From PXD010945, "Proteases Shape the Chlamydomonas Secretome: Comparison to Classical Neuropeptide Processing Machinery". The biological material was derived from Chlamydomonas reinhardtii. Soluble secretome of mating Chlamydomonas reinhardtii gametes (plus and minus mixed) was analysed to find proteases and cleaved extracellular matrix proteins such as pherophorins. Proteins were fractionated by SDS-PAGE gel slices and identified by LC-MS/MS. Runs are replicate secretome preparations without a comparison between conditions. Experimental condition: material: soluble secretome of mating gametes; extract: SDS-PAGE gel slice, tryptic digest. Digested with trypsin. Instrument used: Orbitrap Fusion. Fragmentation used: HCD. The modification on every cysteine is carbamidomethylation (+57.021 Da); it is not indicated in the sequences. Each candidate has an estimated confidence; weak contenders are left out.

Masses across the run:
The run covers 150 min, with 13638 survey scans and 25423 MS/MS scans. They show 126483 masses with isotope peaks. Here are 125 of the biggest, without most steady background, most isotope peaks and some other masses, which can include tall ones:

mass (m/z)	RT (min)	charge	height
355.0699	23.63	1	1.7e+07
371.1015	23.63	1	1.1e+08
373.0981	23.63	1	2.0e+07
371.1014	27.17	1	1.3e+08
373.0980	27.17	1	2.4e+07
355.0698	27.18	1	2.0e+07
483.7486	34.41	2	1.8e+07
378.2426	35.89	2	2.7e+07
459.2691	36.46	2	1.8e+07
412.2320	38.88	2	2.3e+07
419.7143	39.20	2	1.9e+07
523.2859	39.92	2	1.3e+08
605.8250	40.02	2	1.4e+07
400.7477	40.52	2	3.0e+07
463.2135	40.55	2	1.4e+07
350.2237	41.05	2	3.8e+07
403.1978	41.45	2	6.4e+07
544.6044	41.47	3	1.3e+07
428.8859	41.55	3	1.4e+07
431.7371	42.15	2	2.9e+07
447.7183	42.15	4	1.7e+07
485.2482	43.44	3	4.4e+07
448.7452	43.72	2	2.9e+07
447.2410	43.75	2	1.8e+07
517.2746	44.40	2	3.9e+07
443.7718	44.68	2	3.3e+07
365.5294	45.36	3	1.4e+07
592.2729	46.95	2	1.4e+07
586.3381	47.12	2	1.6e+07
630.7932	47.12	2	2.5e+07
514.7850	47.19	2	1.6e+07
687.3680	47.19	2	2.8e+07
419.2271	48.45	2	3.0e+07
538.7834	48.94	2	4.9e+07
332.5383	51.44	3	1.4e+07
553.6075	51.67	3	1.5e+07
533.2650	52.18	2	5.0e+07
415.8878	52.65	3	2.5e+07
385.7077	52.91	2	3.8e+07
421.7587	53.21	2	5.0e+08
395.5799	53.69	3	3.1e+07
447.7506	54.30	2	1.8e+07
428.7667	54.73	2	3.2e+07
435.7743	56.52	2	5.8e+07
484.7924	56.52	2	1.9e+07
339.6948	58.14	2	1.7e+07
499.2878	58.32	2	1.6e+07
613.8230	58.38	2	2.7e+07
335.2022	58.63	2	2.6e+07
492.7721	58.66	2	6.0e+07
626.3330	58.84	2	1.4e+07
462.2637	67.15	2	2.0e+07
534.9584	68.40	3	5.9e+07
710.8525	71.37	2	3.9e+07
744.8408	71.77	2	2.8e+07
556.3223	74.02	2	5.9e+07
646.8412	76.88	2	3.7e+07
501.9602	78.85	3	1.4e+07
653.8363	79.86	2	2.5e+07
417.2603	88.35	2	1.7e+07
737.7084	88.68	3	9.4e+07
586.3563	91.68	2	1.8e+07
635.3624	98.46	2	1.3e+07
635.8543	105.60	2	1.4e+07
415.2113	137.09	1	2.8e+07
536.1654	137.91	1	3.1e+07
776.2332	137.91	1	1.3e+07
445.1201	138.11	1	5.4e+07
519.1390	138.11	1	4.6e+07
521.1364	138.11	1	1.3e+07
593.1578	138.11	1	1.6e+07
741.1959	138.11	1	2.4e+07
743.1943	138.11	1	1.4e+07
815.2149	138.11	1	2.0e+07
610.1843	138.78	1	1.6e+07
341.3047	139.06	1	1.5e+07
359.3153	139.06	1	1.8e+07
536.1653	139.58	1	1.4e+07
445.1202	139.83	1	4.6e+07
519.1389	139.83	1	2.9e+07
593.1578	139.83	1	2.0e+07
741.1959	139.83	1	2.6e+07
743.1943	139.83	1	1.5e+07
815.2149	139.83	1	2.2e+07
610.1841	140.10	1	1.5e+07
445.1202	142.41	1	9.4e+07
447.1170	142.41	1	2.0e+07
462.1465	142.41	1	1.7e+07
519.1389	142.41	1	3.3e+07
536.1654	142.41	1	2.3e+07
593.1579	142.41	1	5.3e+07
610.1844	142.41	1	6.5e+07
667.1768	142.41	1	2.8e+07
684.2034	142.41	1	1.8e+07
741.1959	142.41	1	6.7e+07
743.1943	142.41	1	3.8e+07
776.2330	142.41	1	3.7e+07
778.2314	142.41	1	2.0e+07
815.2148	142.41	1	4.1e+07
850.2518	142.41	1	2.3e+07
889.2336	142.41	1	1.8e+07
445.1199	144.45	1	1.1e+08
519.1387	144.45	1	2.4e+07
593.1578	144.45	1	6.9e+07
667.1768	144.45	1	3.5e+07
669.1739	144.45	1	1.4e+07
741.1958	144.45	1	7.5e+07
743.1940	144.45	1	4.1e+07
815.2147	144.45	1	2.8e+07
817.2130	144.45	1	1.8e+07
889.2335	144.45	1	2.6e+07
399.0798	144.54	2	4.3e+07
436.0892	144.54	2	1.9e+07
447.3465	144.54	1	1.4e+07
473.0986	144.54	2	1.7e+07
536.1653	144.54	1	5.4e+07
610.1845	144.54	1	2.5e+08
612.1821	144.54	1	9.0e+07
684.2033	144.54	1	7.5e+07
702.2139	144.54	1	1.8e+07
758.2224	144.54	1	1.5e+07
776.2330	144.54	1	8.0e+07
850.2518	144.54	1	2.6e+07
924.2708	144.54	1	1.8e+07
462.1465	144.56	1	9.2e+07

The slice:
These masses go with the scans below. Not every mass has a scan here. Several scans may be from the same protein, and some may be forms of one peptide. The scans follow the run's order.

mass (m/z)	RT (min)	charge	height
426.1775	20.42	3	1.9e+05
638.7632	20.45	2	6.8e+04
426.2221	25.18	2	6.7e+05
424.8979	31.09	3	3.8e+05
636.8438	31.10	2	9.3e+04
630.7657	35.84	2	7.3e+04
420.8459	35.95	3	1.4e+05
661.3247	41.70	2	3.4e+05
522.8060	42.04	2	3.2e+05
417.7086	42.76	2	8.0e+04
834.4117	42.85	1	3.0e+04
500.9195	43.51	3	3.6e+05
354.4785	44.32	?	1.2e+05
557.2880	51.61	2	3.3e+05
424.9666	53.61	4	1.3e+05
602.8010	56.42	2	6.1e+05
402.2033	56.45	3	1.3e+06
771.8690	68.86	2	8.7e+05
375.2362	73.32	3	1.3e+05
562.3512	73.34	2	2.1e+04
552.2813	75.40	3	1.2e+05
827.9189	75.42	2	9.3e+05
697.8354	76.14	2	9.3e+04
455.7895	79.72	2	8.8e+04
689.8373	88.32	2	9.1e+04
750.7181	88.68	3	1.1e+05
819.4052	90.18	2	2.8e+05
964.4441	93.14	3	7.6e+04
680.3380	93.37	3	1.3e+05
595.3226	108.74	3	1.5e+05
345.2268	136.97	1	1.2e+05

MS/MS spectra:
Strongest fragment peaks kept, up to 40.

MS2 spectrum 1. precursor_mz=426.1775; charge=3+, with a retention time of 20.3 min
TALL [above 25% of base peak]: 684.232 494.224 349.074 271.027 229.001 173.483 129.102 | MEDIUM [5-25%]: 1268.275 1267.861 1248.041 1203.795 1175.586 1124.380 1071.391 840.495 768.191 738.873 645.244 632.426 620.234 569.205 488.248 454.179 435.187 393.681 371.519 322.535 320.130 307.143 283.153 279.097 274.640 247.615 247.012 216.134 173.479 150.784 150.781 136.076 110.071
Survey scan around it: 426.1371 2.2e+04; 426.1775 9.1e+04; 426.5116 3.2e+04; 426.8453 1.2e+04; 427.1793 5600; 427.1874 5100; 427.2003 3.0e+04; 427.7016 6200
Best match: SKYDVDDM(ox)CK
Assignment confidence: 99%
Source protein: UDP-glucose 4-epimerase (CHLRE_04g214502v5, A8J9S9)
Identified fragments:
| m/z | ion |
|---|---|
| 307.143 | y2 |
| 454.179 | y3 |
| 569.205 | y4 |
| 684.232 | y5 |
| 216.134 | b2 |
| 494.224 | b4 |
| 247.615 | b4^2 |
| 129.102 | y1-H2O |
| 620.234 | y5-CH4SO |
| 136.076 | Y immonium |

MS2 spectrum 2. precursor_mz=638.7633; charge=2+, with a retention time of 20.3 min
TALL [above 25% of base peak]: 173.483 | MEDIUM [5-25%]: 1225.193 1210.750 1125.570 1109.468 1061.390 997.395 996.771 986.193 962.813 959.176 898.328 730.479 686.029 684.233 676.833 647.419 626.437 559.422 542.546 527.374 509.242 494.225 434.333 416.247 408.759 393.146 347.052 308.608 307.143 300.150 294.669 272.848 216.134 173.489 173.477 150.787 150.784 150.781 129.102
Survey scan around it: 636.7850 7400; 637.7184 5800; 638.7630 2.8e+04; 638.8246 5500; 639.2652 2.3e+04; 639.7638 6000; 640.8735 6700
The same neutral mass as scan 1, at another charge and at about the same time. Recurring here: that scan's b2, b4, y2 and y5.
Best match: SKYDVDDM(ox)CK
Assignment confidence: 90%
Source protein: UDP-glucose 4-epimerase (CHLRE_04g214502v5, A8J9S9)
Identified fragments:
| m/z | ion |
|---|---|
| 307.143 | y2 |
| 684.233 | y5 |
| 898.328 | y7 |
| 1061.390 | y8 |
| 216.134 | b2 |
| 494.225 | b4 |
| 129.102 | y1-H2O |
| 997.395 | y8-CH4SO |

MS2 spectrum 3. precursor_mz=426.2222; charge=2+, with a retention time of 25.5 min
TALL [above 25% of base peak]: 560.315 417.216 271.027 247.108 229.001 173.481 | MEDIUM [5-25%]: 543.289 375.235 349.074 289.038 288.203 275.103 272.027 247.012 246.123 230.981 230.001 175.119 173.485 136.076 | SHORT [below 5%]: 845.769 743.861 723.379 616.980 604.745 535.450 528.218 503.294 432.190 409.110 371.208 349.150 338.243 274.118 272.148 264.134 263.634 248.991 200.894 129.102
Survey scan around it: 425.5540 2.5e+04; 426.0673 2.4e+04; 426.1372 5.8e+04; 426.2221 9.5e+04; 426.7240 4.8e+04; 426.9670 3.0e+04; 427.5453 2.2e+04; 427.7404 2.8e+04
Best match: QYGQSLR
Assignment confidence: 99%
Source protein: eIF-4F 25 kDa subunit (CHLRE_03g199900v5, A8IXR5)
Identified fragments:
| m/z | ion |
|---|---|
| 175.119 | y1 |
| 288.203 | y2 |
| 375.235 | y3 |
| 503.294 | y4 |
| 560.315 | y5 |
| 723.379 | y6 |
| 349.150 | b3 |
| 543.289 | y5-NH3 |
| 272.148 | y5-NH3^2 |
| 274.118 | b2-H2O |
| 275.103 | b2-NH3 |
| 264.134 | a2 |
| 417.216 | precursor-H2O^2 |
| 136.076 | Y immonium |

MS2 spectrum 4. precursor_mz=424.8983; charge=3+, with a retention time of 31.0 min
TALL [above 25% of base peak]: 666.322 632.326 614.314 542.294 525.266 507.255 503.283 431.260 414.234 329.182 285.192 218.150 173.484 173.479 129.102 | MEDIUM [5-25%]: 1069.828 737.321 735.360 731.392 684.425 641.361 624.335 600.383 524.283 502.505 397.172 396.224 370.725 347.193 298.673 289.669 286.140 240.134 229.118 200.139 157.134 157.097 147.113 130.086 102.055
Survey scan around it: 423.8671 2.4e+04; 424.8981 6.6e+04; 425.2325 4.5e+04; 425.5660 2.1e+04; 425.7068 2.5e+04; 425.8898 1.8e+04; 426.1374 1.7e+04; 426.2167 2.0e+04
Best match: KGVEQVEGVEAK
Assignment confidence: 99%
Source protein: NAD(P)H dehydrogenase (quinone) (CHLRE_10g456100v5, Q19VH5)
Identified fragments:
| m/z | ion |
|---|---|
| 147.113 | y1 |
| 218.150 | y2 |
| 347.193 | y3 |
| 503.283 | y5 |
| 632.326 | y6 |
| 731.392 | y7 |
| 285.192 | b3 |
| 414.234 | b4 |
| 542.294 | b5 |
| 641.361 | b6 |
| 129.102 | y1-H2O |
| 130.086 | y1-NH3 |
| 200.139 | y2-H2O |
| 329.182 | y3-H2O |
| 614.314 | y6-H2O |
| 396.224 | b4-H2O |
| 524.283 | b5-H2O |
| 525.266 | b5-NH3 |
| 624.335 | b6-NH3 |
| 157.097 | int. GV |
| 229.118 | int. VE |
| 286.140 | int. GVE |
| 102.055 | E immonium |

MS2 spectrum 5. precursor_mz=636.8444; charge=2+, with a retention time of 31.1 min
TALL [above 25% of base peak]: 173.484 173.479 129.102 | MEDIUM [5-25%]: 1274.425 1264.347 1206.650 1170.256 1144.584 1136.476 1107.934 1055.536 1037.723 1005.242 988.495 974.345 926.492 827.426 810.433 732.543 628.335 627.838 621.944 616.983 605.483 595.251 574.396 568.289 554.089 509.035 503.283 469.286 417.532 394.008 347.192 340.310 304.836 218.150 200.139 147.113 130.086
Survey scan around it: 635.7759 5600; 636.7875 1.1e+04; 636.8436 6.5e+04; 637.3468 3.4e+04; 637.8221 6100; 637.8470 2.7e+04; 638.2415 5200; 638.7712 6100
Same neutral mass as scan 4, at another charge and at about the same time. Recurring here: scan 4's y1, y2, y3 and y5.
Best match: KGVEQVEGVEAK
Assignment confidence: 99%
Source protein: NAD(P)H dehydrogenase (quinone) (CHLRE_10g456100v5, Q19VH5)
Identified fragments:
| m/z | ion |
|---|---|
| 147.113 | y1 |
| 218.150 | y2 |
| 347.192 | y3 |
| 503.283 | y5 |
| 988.495 | y9 |
| 1144.584 | y11 |
| 827.426 | b8 |
| 926.492 | b9 |
| 1055.536 | b10 |
| 129.102 | y1-H2O |
| 130.086 | y1-NH3 |
| 200.139 | y2-H2O |
| 627.838 | precursor-H2O^2 |
| 628.335 | precursor-NH3^2 |

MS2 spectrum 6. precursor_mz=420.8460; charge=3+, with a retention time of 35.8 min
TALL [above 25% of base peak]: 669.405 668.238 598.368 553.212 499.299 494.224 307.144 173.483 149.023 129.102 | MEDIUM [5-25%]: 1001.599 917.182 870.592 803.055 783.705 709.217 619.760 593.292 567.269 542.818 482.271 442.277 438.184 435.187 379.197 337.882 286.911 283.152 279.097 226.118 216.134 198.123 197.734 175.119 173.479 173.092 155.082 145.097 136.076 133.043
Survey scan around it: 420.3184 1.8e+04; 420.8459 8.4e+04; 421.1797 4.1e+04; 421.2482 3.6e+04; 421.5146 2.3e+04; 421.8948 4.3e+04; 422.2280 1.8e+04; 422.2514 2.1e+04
Relative to scan 1, the neutral mass is about 15.99 Da lighter. Recurring here: that scan's b2, b4 and y2. Shifted by that mass: scan 1's y3 to 438.184, y4 to 553.212, y5 to 668.238.
Best match: SKYDVDDMCK
Assignment confidence: 99%
Source protein: UDP-glucose 4-epimerase (CHLRE_04g214502v5, A8J9S9)
Identified fragments:
| m/z | ion |
|---|---|
| 307.144 | y2 |
| 438.184 | y3 |
| 553.212 | y4 |
| 668.238 | y5 |
| 216.134 | b2 |
| 379.197 | b3 |
| 494.224 | b4 |
| 593.292 | b5 |
| 129.102 | y1-H2O |
| 198.123 | b2-H2O |
| 133.043 | C(cam) immonium |
| 136.076 | Y immonium |
Likely interfering peptide: ATAVGGPLR (2+), giving b2 173.092, y1 175.119, y4 442.277, y5 499.299, y6 598.368, y7 669.405

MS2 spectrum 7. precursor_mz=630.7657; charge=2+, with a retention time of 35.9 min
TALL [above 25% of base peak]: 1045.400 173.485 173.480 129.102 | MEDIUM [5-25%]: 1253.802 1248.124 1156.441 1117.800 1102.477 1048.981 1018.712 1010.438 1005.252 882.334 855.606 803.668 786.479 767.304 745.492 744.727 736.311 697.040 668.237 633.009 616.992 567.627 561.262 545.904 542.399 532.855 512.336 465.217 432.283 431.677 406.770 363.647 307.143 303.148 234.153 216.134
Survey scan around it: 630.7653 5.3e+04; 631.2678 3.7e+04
Same neutral mass as scan 6, at another charge and at about the same time. Recurring here: that scan's b2, y2 and y5.
Best match: SKYDVDDMCK
Assignment confidence: 99%
Source protein: UDP-glucose 4-epimerase (CHLRE_04g214502v5, A8J9S9)
Identified fragments:
| m/z | ion |
|---|---|
| 307.143 | y2 |
| 668.237 | y5 |
| 767.304 | y6 |
| 882.334 | y7 |
| 1045.400 | y8 |
| 216.134 | b2 |
| 129.102 | y1-H2O |

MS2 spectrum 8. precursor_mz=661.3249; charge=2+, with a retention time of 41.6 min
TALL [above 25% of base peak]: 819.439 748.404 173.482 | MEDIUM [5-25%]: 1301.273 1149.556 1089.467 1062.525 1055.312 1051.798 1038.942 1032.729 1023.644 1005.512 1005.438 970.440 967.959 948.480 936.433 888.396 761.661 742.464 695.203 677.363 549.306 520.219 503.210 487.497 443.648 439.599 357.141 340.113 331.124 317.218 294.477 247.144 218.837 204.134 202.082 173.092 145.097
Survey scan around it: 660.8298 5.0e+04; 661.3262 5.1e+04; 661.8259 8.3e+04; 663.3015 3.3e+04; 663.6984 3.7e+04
Best match: TASNEAAQTMIGK
Assignment confidence: 99%
Source protein: eIF-4F 25 kDa subunit (CHLRE_03g199900v5, A8IXR5)
Identified fragments:
| m/z | ion |
|---|---|
| 204.134 | y2 |
| 317.218 | y3 |
| 549.306 | y5 |
| 677.363 | y6 |
| 748.404 | y7 |
| 819.439 | y8 |
| 948.480 | y9 |
| 1062.525 | y10 |
| 1149.556 | y11 |
| 173.092 | b2 |
| 503.210 | b5 |
| 1005.438 | b10 |
| 357.141 | b4-NH3 |
| 145.097 | a2 |
| 202.082 | int. SN |
| 331.124 | int. SNE |

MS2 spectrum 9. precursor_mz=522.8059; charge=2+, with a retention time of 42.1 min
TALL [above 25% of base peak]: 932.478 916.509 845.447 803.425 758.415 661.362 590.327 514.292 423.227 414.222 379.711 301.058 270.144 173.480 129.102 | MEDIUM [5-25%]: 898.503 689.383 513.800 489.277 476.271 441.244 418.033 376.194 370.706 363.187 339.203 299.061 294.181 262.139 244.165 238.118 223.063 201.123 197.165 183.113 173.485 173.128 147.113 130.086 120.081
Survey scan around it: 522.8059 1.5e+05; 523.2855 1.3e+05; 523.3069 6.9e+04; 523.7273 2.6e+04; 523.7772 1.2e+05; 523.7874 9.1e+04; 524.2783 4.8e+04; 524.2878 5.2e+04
Best match: KINVNLTDK
Assignment confidence: 99%
Source protein: Zygote-specific Zys3 like protein (EZY9, A2PZC0)
Identified fragments:
| m/z | ion |
|---|---|
| 147.113 | y1 |
| 262.139 | y2 |
| 363.187 | y3 |
| 476.271 | y4 |
| 689.383 | y6 |
| 803.425 | y7 |
| 916.509 | y8 |
| 898.503 | b8 |
| 129.102 | y1-H2O |
| 130.086 | y1-NH3 |
| 339.203 | b3-NH3 |
| 441.244 | b8-NH3^2 |
| 513.800 | precursor-H2O^2 |
| 514.292 | precursor-NH3^2 |

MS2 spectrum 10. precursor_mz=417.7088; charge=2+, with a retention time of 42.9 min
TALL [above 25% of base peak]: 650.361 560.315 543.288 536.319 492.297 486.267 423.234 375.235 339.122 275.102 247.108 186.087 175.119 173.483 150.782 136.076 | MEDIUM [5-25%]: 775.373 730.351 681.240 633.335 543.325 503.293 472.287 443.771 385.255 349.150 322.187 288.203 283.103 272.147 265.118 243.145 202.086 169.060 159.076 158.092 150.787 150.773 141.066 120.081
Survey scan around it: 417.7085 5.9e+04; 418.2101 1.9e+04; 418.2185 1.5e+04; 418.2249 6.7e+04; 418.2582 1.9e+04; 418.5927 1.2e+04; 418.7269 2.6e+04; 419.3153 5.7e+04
Relative to scan 3, this peptide measures about 17.03 Da lighter. The peaks in common include scan 3's y1, y2, y3, y4 and y5.
Best match: (pyro)-QYGQSLR
Assignment confidence: 99%
Source protein: eIF-4F 25 kDa subunit (CHLRE_03g199900v5, A8IXR5)
Identified fragments:
| m/z | ion |
|---|---|
| 175.119 | y1 |
| 288.203 | y2 |
| 375.235 | y3 |
| 503.293 | y4 |
| 560.315 | y5 |
| 275.102 | b2 |
| 158.092 | y1-NH3 |
| 486.267 | y4-NH3 |
| 243.145 | y4-H2O^2 |
| 543.288 | y5-NH3 |
| 272.147 | y5-NH3^2 |
| 247.108 | a2 |
| 186.087 | int. GQ |
| 349.150 | int. YGQ |
| 136.076 | Y immonium |

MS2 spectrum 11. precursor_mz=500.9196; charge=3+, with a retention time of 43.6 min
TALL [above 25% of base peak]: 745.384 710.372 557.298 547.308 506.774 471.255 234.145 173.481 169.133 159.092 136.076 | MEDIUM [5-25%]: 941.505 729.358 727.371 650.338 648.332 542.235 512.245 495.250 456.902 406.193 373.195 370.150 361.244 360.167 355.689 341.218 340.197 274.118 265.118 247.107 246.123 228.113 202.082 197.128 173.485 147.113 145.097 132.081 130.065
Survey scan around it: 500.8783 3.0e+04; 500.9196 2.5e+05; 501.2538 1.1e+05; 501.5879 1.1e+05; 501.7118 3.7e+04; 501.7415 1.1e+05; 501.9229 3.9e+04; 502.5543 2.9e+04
Best match: GGSWTAPVPNKGDSK
Assignment confidence: 99%
Source protein: eIF-4F 25 kDa subunit (CHLRE_03g199900v5, A8IXR5)
Identified fragments:
| m/z | ion |
|---|---|
| 147.113 | y1 |
| 234.145 | y2 |
| 406.193 | y4 |
| 648.332 | y6 |
| 745.384 | y7 |
| 373.195 | y7^2 |
| 941.505 | y9 |
| 471.255 | y9^2 |
| 506.774 | y10^2 |
| 557.298 | y11^2 |
| 650.338 | y12^2 |
| 202.082 | b3 |
| 727.371 | y7-H2O |
| 370.150 | b4-H2O |
| 542.235 | b6-H2O |
| 169.133 | int. PV-CO |
| 197.128 | int. PV |
| 246.123 | int. SW-CO |
| 274.118 | int. SW |
| 340.197 | int. PNK |
| 512.245 | int. PNKGD |
| 159.092 | W immonium |

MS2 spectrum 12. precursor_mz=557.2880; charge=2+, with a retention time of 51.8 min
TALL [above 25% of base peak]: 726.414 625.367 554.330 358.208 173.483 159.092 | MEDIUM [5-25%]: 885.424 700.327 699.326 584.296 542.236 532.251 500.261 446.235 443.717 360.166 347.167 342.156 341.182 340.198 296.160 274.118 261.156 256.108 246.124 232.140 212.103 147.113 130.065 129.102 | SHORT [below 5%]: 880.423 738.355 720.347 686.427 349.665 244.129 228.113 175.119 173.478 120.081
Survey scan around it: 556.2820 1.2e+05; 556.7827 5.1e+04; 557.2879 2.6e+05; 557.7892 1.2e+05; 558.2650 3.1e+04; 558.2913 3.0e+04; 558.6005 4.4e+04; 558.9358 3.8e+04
Compared with scan 11, this peptide measures about 387.18 Da lighter. Recurring here: that scan's y1. Moved by the same mass: scan 11's y6 to 261.156 (y2 here), y7 to 358.208 (y3 here), y9 to 554.330 (y5 here).
Best match: GGSWTAPVPNK
Assignment confidence: 99%
Source protein: eIF-4F 25 kDa subunit (CHLRE_03g199900v5, A8IXR5)
Identified fragments:
| m/z | ion |
|---|---|
| 147.113 | y1 |
| 261.156 | y2 |
| 358.208 | y3 |
| 554.330 | y5 |
| 625.367 | y6 |
| 726.414 | y7 |
| 129.102 | y1-H2O |
| 244.129 | y2-NH3 |
| 340.198 | y3-H2O |
| 341.182 | y3-NH3 |
| 542.236 | b6-H2O |
| 738.355 | b8-H2O |
| 212.103 | int. PN |
| 246.124 | int. SW-CO |
| 256.108 | int. SW-H2O |
| 274.118 | int. SW |
| 159.092 | W immonium |

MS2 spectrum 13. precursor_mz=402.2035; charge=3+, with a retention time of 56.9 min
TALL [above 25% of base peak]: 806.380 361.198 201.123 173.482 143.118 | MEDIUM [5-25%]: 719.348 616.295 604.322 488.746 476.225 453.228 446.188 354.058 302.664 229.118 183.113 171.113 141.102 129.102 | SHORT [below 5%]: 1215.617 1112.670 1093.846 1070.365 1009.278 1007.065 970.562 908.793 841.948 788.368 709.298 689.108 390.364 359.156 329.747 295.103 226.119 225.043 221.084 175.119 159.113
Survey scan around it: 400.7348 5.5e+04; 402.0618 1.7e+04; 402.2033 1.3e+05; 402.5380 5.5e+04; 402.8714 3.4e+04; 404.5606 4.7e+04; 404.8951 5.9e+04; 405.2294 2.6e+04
Best match: DLAVSDKDWR
Assignment confidence: 99%
Source protein: UDP-glucose 4-epimerase (CHLRE_04g214502v5, A8J9S9)
Identified fragments:
| m/z | ion |
|---|---|
| 175.119 | y1 |
| 361.198 | y2 |
| 476.225 | y3 |
| 604.322 | y4 |
| 302.664 | y4^2 |
| 719.348 | y5 |
| 806.380 | y6 |
| 453.228 | y7^2 |
| 488.746 | y8^2 |
| 229.118 | b2 |
| 788.368 | y6-H2O |
| 201.123 | a2 |
| 143.118 | int. AV-CO |
| 171.113 | int. AV |
| 359.156 | int. DKD |
| 446.188 | int. SDKD |

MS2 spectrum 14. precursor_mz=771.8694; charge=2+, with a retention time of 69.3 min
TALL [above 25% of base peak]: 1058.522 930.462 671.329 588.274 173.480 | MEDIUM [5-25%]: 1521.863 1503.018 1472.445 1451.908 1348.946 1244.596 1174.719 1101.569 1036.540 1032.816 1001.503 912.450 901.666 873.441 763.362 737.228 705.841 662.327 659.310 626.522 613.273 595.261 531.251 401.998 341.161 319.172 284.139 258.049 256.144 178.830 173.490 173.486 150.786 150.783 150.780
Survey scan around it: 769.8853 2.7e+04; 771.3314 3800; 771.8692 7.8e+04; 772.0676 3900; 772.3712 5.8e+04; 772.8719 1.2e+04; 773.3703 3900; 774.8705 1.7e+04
Best match: GGSPWGAGTLAGPDGSR
Assignment confidence: 99%
Source protein: a variant or close relative of NAD(P)H dehydrogenase (quinone) (CHLRE_10g456100v5, Q19VH5)
Identified fragments:
| m/z | ion |
|---|---|
| 319.172 | y3 |
| 531.251 | y5 |
| 588.274 | y6 |
| 659.310 | y7 |
| 873.441 | y9 |
| 930.462 | y10 |
| 1001.503 | y11 |
| 1058.522 | y12 |
| 1244.596 | y13 |
| 671.329 | y14^2 |
| 613.273 | b7 |
| 912.450 | y10-H2O |
| 662.327 | y14-H2O^2 |
| 705.841 | y15-H2O^2 |
| 595.261 | b7-H2O |
| 256.144 | int. PW-CO |
| 284.139 | int. PW |
| 341.161 | int. PWG |

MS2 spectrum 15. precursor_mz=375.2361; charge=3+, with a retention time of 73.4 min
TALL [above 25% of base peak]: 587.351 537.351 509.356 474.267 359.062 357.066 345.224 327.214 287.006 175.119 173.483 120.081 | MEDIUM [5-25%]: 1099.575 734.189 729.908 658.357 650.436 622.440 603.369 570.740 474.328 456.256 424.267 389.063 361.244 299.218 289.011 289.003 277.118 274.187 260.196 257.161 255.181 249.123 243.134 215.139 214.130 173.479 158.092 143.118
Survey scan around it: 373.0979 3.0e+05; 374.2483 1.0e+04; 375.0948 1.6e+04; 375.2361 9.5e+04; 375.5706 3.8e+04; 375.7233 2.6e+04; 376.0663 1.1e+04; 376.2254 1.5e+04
Best match: GRLPLIEAVR
Assignment confidence: 99%
Source protein: Zygote-specific Zys3 like protein (EZY9, A2PZC0)
Identified fragments:
| m/z | ion |
|---|---|
| 175.119 | y1 |
| 274.187 | y2 |
| 345.224 | y3 |
| 474.267 | y4 |
| 587.351 | y5 |
| 214.130 | b2 |
| 327.214 | b3 |
| 424.267 | b4 |
| 537.351 | b5 |
| 650.436 | b6 |
| 158.092 | y1-NH3 |
| 257.161 | y2-NH3 |
| 456.256 | y4-H2O |
| 299.218 | a3 |
| 509.356 | a5 |
| 622.440 | a6 |
| 215.139 | int. IE-CO |
| 243.134 | int. IE |

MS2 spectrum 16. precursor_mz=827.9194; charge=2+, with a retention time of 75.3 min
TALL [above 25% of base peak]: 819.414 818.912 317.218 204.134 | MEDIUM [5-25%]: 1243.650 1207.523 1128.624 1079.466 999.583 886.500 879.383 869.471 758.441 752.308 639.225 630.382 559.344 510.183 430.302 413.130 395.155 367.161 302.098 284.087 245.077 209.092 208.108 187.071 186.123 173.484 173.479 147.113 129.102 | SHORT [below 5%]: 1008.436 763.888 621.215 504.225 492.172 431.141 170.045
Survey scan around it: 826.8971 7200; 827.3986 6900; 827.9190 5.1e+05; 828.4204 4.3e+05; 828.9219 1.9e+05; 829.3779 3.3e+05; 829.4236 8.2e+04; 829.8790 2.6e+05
Best match: QPGEDELQQAEILGK
Assignment confidence: 99%
Source protein: NAD(P)H dehydrogenase (quinone) (CHLRE_10g456100v5, Q19VH5)
Identified fragments:
| m/z | ion |
|---|---|
| 147.113 | y1 |
| 204.134 | y2 |
| 317.218 | y3 |
| 430.302 | y4 |
| 559.344 | y5 |
| 630.382 | y6 |
| 758.441 | y7 |
| 886.500 | y8 |
| 999.583 | y9 |
| 1128.624 | y10 |
| 1243.650 | y11 |
| 763.888 | y14^2 |
| 129.102 | y1-H2O |
| 186.123 | y2-H2O |
| 869.471 | y8-NH3 |
| 208.108 | b2-H2O |
| 209.092 | b2-NH3 |
| 395.155 | b4-NH3 |
| 510.183 | b5-NH3 |
| 639.225 | b6-NH3 |
| 752.308 | b7-NH3 |
| 879.383 | b8-H2O |
| 1079.466 | b10-NH3 |
| 1207.523 | b11-H2O |
| 818.912 | precursor-H2O^2 |
| 187.071 | int. GE |
| 245.077 | int. ED |
| 284.087 | int. GED-H2O |
| 302.098 | int. GED |
| 431.141 | int. GEDE |
| 819.414 | precursor-H2O^2 M+1 |

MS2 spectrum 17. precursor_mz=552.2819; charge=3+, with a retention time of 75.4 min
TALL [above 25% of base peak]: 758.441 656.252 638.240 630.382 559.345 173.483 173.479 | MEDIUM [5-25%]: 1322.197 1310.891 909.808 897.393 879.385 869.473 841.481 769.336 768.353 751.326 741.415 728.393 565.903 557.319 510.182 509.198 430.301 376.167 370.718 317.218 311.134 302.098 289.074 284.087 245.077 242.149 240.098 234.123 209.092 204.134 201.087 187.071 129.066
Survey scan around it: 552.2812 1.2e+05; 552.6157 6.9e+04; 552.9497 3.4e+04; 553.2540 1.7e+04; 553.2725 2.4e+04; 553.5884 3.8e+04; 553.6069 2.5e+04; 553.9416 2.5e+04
Same neutral mass as scan 16, in a different charge state and at about the same time. The peaks in common include scan 16's y2, y3, y4, y5, y6 and y7.
Best match: QPGEDELQQAEILGK
Assignment confidence: 99%
Source protein: NAD(P)H dehydrogenase (quinone) (CHLRE_10g456100v5, Q19VH5)
Identified fragments:
| m/z | ion |
|---|---|
| 204.134 | y2 |
| 317.218 | y3 |
| 430.301 | y4 |
| 559.345 | y5 |
| 630.382 | y6 |
| 758.441 | y7 |
| 656.252 | b6 |
| 769.336 | b7 |
| 897.393 | b8 |
| 741.415 | y7-NH3 |
| 370.718 | y7-H2O^2 |
| 869.473 | y8-NH3 |
| 209.092 | b2-NH3 |
| 509.198 | b5-H2O |
| 510.182 | b5-NH3 |
| 638.240 | b6-H2O |
| 751.326 | b7-H2O |
| 879.385 | b8-H2O |
| 187.071 | int. GE |
| 201.087 | int. AE |
| 242.149 | int. LQ |
| 245.077 | int. ED |
| 284.087 | int. GED-H2O |
| 302.098 | int. GED |

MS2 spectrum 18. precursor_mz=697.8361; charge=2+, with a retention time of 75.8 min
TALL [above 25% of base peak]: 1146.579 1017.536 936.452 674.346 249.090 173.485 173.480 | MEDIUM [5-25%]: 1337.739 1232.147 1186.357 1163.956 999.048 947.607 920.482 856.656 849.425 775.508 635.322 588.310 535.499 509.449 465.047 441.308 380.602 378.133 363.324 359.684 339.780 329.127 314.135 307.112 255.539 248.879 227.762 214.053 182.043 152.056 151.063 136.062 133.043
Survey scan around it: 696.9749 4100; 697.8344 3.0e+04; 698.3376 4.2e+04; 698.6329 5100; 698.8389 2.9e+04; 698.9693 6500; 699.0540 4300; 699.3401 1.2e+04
Best match: TM(ox)EPFVEELQR
Assignment confidence: 90%
Source protein: Zygote-specific Zys3 like protein (EZY9, A2PZC0)
Identified fragments:
| m/z | ion |
|---|---|
| 674.346 | y5 |
| 920.482 | y7 |
| 1017.536 | y8 |
| 1146.579 | y9 |
| 249.090 | b2 |
| 378.133 | b3 |
| 314.135 | b3-CH4SO |

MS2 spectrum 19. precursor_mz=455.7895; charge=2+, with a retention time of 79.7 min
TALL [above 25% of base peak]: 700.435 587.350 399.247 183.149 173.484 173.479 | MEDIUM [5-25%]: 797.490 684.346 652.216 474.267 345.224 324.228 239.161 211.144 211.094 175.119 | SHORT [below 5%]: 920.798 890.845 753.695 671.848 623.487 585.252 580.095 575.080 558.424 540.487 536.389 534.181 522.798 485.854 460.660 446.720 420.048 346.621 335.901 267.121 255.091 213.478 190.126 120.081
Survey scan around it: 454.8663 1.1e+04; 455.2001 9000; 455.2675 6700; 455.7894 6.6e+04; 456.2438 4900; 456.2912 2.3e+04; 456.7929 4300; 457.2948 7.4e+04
Compared with scan 15, the neutral mass is about 213.12 Da lighter. Shared peaks include that scan's y1, y3, y4 and y5. Shifted by that mass: scan 15's b4 to 211.144 (b2 here), b5 to 324.228 (b3 here).
Best match: LPLIEAVR
Assignment confidence: 99%
Source protein: Zygote-specific Zys3 like protein (EZY9, A2PZC0)
Identified fragments:
| m/z | ion |
|---|---|
| 175.119 | y1 |
| 345.224 | y3 |
| 474.267 | y4 |
| 587.350 | y5 |
| 700.435 | y6 |
| 797.490 | y7 |
| 399.247 | y7^2 |
| 211.144 | b2 |
| 324.228 | b3 |
| 183.149 | a2 |

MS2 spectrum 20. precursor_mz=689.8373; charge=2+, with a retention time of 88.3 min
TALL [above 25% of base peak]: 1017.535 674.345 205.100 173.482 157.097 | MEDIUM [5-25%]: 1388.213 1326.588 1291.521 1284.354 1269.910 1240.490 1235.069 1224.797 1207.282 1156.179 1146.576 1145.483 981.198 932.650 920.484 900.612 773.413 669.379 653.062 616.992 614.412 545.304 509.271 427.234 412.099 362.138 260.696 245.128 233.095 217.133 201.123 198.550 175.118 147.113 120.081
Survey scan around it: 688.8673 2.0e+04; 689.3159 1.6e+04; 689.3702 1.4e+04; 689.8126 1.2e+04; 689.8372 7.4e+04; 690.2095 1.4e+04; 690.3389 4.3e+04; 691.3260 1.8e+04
Relative to scan 18, this peptide measures about 16.00 Da lighter. Shared peaks include scan 18's y5, y7, y8 and y9. Moved by the same mass: scan 18's b2 to 233.095, b3 to 362.138.
Best match: TMEPFVEELQR
Assignment confidence: 99%
Source protein: Zygote-specific Zys3 like protein (EZY9, A2PZC0)
Identified fragments:
| m/z | ion |
|---|---|
| 175.118 | y1 |
| 545.304 | y4 |
| 674.345 | y5 |
| 773.413 | y6 |
| 920.484 | y7 |
| 1017.535 | y8 |
| 509.271 | y8^2 |
| 1146.576 | y9 |
| 233.095 | b2 |
| 362.138 | b3 |
| 205.100 | a2 |
| 217.133 | int. PF-CO |
| 245.128 | int. PF |
| 120.081 | F immonium |

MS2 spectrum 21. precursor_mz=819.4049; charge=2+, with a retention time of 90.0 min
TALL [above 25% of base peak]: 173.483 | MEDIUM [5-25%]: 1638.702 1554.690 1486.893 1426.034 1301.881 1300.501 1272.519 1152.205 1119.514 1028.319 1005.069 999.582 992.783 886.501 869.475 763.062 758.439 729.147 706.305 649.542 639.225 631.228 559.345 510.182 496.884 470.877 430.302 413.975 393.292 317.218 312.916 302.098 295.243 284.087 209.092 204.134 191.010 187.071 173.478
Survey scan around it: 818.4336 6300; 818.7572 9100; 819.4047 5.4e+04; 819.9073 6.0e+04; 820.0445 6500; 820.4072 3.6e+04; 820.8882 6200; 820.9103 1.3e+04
Compared with scan 17, the neutral mass is about 17.03 Da lighter. The peaks in common include that scan's y2, y3, y4, y5 and y7. Shifted by that mass: that scan's b6 to 639.225.
Best match: (pyro)-QPGEDELQQAEILGK
Assignment confidence: 99%
Source protein: NAD(P)H dehydrogenase (quinone) (CHLRE_10g456100v5, Q19VH5)
Identified fragments:
| m/z | ion |
|---|---|
| 204.134 | y2 |
| 317.218 | y3 |
| 430.302 | y4 |
| 559.345 | y5 |
| 758.439 | y7 |
| 886.501 | y8 |
| 999.582 | y9 |
| 209.092 | b2 |
| 510.182 | b5 |
| 639.225 | b6 |
| 869.475 | y8-NH3 |
| 284.087 | int. GED-H2O |
| 302.098 | int. GED |

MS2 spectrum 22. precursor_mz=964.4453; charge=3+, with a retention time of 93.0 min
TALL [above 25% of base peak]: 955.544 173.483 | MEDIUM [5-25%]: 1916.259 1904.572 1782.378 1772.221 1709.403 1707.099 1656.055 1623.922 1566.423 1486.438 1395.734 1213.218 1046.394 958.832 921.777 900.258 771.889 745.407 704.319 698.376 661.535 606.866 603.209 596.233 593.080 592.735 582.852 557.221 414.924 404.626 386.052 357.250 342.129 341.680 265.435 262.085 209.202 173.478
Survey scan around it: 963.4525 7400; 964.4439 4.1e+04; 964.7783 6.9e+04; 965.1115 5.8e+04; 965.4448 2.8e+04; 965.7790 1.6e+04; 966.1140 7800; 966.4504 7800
Best match: NM(ox)VFSSSCTVYGM(ox)PDEVPITESAPLK
Assignment confidence: 60%
Source protein: UDP-glucose 4-epimerase (CHLRE_04g214502v5, A8J9S9), if the peptide is right
Identified fragments:
| m/z | ion |
|---|---|
| 357.250 | y3 |
| 745.407 | y7 |
| 955.544 | y9 |
| 1395.734 | y13 |
| 698.376 | y13^2 |
| 771.889 | y14^2 |
| 262.085 | b2 |
| 342.129 | int. PDE |

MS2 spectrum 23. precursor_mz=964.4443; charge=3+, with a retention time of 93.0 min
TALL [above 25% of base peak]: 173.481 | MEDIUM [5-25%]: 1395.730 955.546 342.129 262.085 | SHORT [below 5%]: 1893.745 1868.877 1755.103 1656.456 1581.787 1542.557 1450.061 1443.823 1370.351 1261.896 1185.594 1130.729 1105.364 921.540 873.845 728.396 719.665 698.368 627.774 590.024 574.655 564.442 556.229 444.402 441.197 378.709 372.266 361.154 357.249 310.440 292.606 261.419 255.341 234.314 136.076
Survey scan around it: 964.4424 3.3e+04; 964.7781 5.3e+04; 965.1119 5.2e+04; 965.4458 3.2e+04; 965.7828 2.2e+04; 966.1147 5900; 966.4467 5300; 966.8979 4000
Best match: NM(ox)VFSSSCTVYGM(ox)PDEVPITESAPLK
Assignment confidence: 60%
Source protein: UDP-glucose 4-epimerase (CHLRE_04g214502v5, A8J9S9), if the peptide is right
Identified fragments:
| m/z | ion |
|---|---|
| 357.249 | y3 |
| 955.546 | y9 |
| 1395.730 | y13 |
| 698.368 | y13^2 |
| 262.085 | b2 |
| 361.154 | b3 |
| 1581.787 | y15-H2O |
| 136.076 | Y immonium |

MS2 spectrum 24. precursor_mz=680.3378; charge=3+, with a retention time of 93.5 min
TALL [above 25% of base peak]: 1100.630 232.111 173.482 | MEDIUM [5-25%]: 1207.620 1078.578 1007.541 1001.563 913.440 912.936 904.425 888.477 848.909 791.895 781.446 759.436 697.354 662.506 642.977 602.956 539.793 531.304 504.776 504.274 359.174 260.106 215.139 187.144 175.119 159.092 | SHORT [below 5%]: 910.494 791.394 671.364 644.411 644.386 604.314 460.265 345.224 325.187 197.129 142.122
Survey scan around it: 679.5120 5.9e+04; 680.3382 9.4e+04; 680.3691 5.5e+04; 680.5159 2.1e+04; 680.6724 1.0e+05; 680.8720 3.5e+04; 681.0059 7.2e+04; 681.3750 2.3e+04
Best match: LTQDSTWEAPEHLAWVR
Assignment confidence: 99%
Source protein: Zygote-specific Zys3 like protein (EZY9, A2PZC0)
Identified fragments:
| m/z | ion |
|---|---|
| 175.119 | y1 |
| 460.265 | y3 |
| 531.304 | y4 |
| 644.386 | y5 |
| 781.446 | y6 |
| 910.494 | y7 |
| 1007.541 | y8 |
| 504.274 | y8^2 |
| 1078.578 | y9 |
| 539.793 | y9^2 |
| 1207.620 | y10 |
| 604.314 | y10^2 |
| 697.354 | y11^2 |
| 791.394 | y13^2 |
| 848.909 | y14^2 |
| 912.936 | y15^2 |
| 215.139 | b2 |
| 904.425 | y15-NH3^2 |
| 197.129 | b2-H2O |
| 325.187 | b3-H2O |
| 187.144 | a2 |
| 159.092 | W immonium |
| 504.776 | y8^2 M+1 |
| 791.895 | y13^2 M+1 |
| 913.440 | y15^2 M+1 |
Likely interfering peptide: CVVIEDSLVGLR (2+), giving b2 260.106, y3 345.224, b3 359.174, y6 644.411, y7 759.436, y8 888.477, y9 1001.563, y10 1100.630

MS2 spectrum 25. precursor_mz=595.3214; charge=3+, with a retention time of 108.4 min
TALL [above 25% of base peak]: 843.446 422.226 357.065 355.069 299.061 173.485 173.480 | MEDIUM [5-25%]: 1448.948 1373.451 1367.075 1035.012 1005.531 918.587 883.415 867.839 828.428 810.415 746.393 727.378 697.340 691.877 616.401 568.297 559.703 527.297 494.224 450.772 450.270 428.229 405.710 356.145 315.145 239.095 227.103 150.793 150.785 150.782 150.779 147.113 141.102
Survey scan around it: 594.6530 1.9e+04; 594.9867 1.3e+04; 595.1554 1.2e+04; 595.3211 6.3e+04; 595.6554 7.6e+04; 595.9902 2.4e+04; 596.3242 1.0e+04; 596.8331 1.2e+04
Best match: IWQVAETLPEEVLEK
Assignment confidence: 99%
Source protein: NAD(P)H dehydrogenase (quinone) (CHLRE_10g456100v5, Q19VH5)
Identified fragments:
| m/z | ion |
|---|---|
| 147.113 | y1 |
| 746.393 | y6 |
| 843.446 | y7 |
| 422.226 | y7^2 |
| 428.229 | b3 |
| 527.297 | b4 |
| 727.378 | b6 |
| 828.428 | b7 |
| 810.415 | b7-H2O |
| 356.145 | int. PEE |
| 568.297 | int. PEEVL |
| 697.340 | int. PEEVLE |

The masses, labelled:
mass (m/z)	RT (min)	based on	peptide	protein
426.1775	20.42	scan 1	SKYDVDDM(ox)CK	UDP-glucose 4-epimerase (A8J9S9)
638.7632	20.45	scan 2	SKYDVDDM(ox)CK	UDP-glucose 4-epimerase (A8J9S9)
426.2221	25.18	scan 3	QYGQSLR	eIF-4F 25 kDa subunit (A8IXR5)
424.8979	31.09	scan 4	KGVEQVEGVEAK	NAD(P)H dehydrogenase (quinone) (Q19VH5)
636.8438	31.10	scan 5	KGVEQVEGVEAK	NAD(P)H dehydrogenase (quinone) (Q19VH5)
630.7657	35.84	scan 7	SKYDVDDMCK	UDP-glucose 4-epimerase (A8J9S9)
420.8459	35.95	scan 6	SKYDVDDMCK	UDP-glucose 4-epimerase (A8J9S9)
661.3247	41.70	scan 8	TASNEAAQTMIGK	eIF-4F 25 kDa subunit (A8IXR5)
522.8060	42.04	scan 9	KINVNLTDK	EZY9
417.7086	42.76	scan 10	(pyro)-QYGQSLR	eIF-4F 25 kDa subunit (A8IXR5)
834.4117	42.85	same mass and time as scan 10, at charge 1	(pyro)-QYGQSLR	eIF-4F 25 kDa subunit (A8IXR5)
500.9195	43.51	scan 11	GGSWTAPVPNKGDSK	eIF-4F 25 kDa subunit (A8IXR5)
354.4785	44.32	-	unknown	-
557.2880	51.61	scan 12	GGSWTAPVPNK	eIF-4F 25 kDa subunit (A8IXR5)
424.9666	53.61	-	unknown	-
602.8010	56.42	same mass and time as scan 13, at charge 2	DLAVSDKDWR	UDP-glucose 4-epimerase (A8J9S9)
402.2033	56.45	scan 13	DLAVSDKDWR	UDP-glucose 4-epimerase (A8J9S9)
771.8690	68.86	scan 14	GGSPWGAGTLAGPDGSR	a variant or close relative of NAD(P)H dehydrogenase (quinone) (Q19VH5)
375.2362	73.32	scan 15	GRLPLIEAVR	EZY9
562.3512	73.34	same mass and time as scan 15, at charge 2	GRLPLIEAVR	EZY9
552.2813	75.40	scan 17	QPGEDELQQAEILGK	NAD(P)H dehydrogenase (quinone) (Q19VH5)
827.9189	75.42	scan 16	QPGEDELQQAEILGK	NAD(P)H dehydrogenase (quinone) (Q19VH5)
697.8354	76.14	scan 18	TM(ox)EPFVEELQR	EZY9
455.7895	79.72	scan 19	LPLIEAVR	EZY9
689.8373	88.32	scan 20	TMEPFVEELQR	EZY9
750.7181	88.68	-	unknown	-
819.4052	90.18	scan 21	(pyro)-QPGEDELQQAEILGK	NAD(P)H dehydrogenase (quinone) (Q19VH5)
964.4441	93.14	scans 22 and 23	NM(ox)VFSSSCTVYGM(ox)PDEVPITESAPLK (uncertain)	UDP-glucose 4-epimerase (A8J9S9), if the peptide is right
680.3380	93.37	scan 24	LTQDSTWEAPEHLAWVR	EZY9
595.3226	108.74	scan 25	IWQVAETLPEEVLEK	NAD(P)H dehydrogenase (quinone) (Q19VH5)
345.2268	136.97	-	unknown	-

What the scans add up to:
- Scans 1, 2, 6, 7 and 13: 2 peptides of UDP-glucose 4-epimerase (CHLRE_04g214502v5, A8J9S9). These scans cover residues 169-178 and 323-332 of its 349 residues. Scans 22 and 23 may belong here too.
- Scans 3, 8, 10, 11 and 12: 4 peptides of eIF-4F 25 kDa subunit (CHLRE_03g199900v5, A8IXR5). These scans cover residues 42-48, 97-111 and 156-168 of its 202 residues.
- Scans 4, 5, 14, 16, 17, 21 and 25: 4 peptides of NAD(P)H dehydrogenase (quinone) (CHLRE_10g456100v5, Q19VH5) or of its close relatives.
- Scans 9, 15, 18, 19, 20 and 24: 5 peptides of Zygote-specific Zys3 like protein (EZY9, A2PZC0). These scans cover residues 24-32, 41-51, 63-72 and 334-350 of its 355 residues.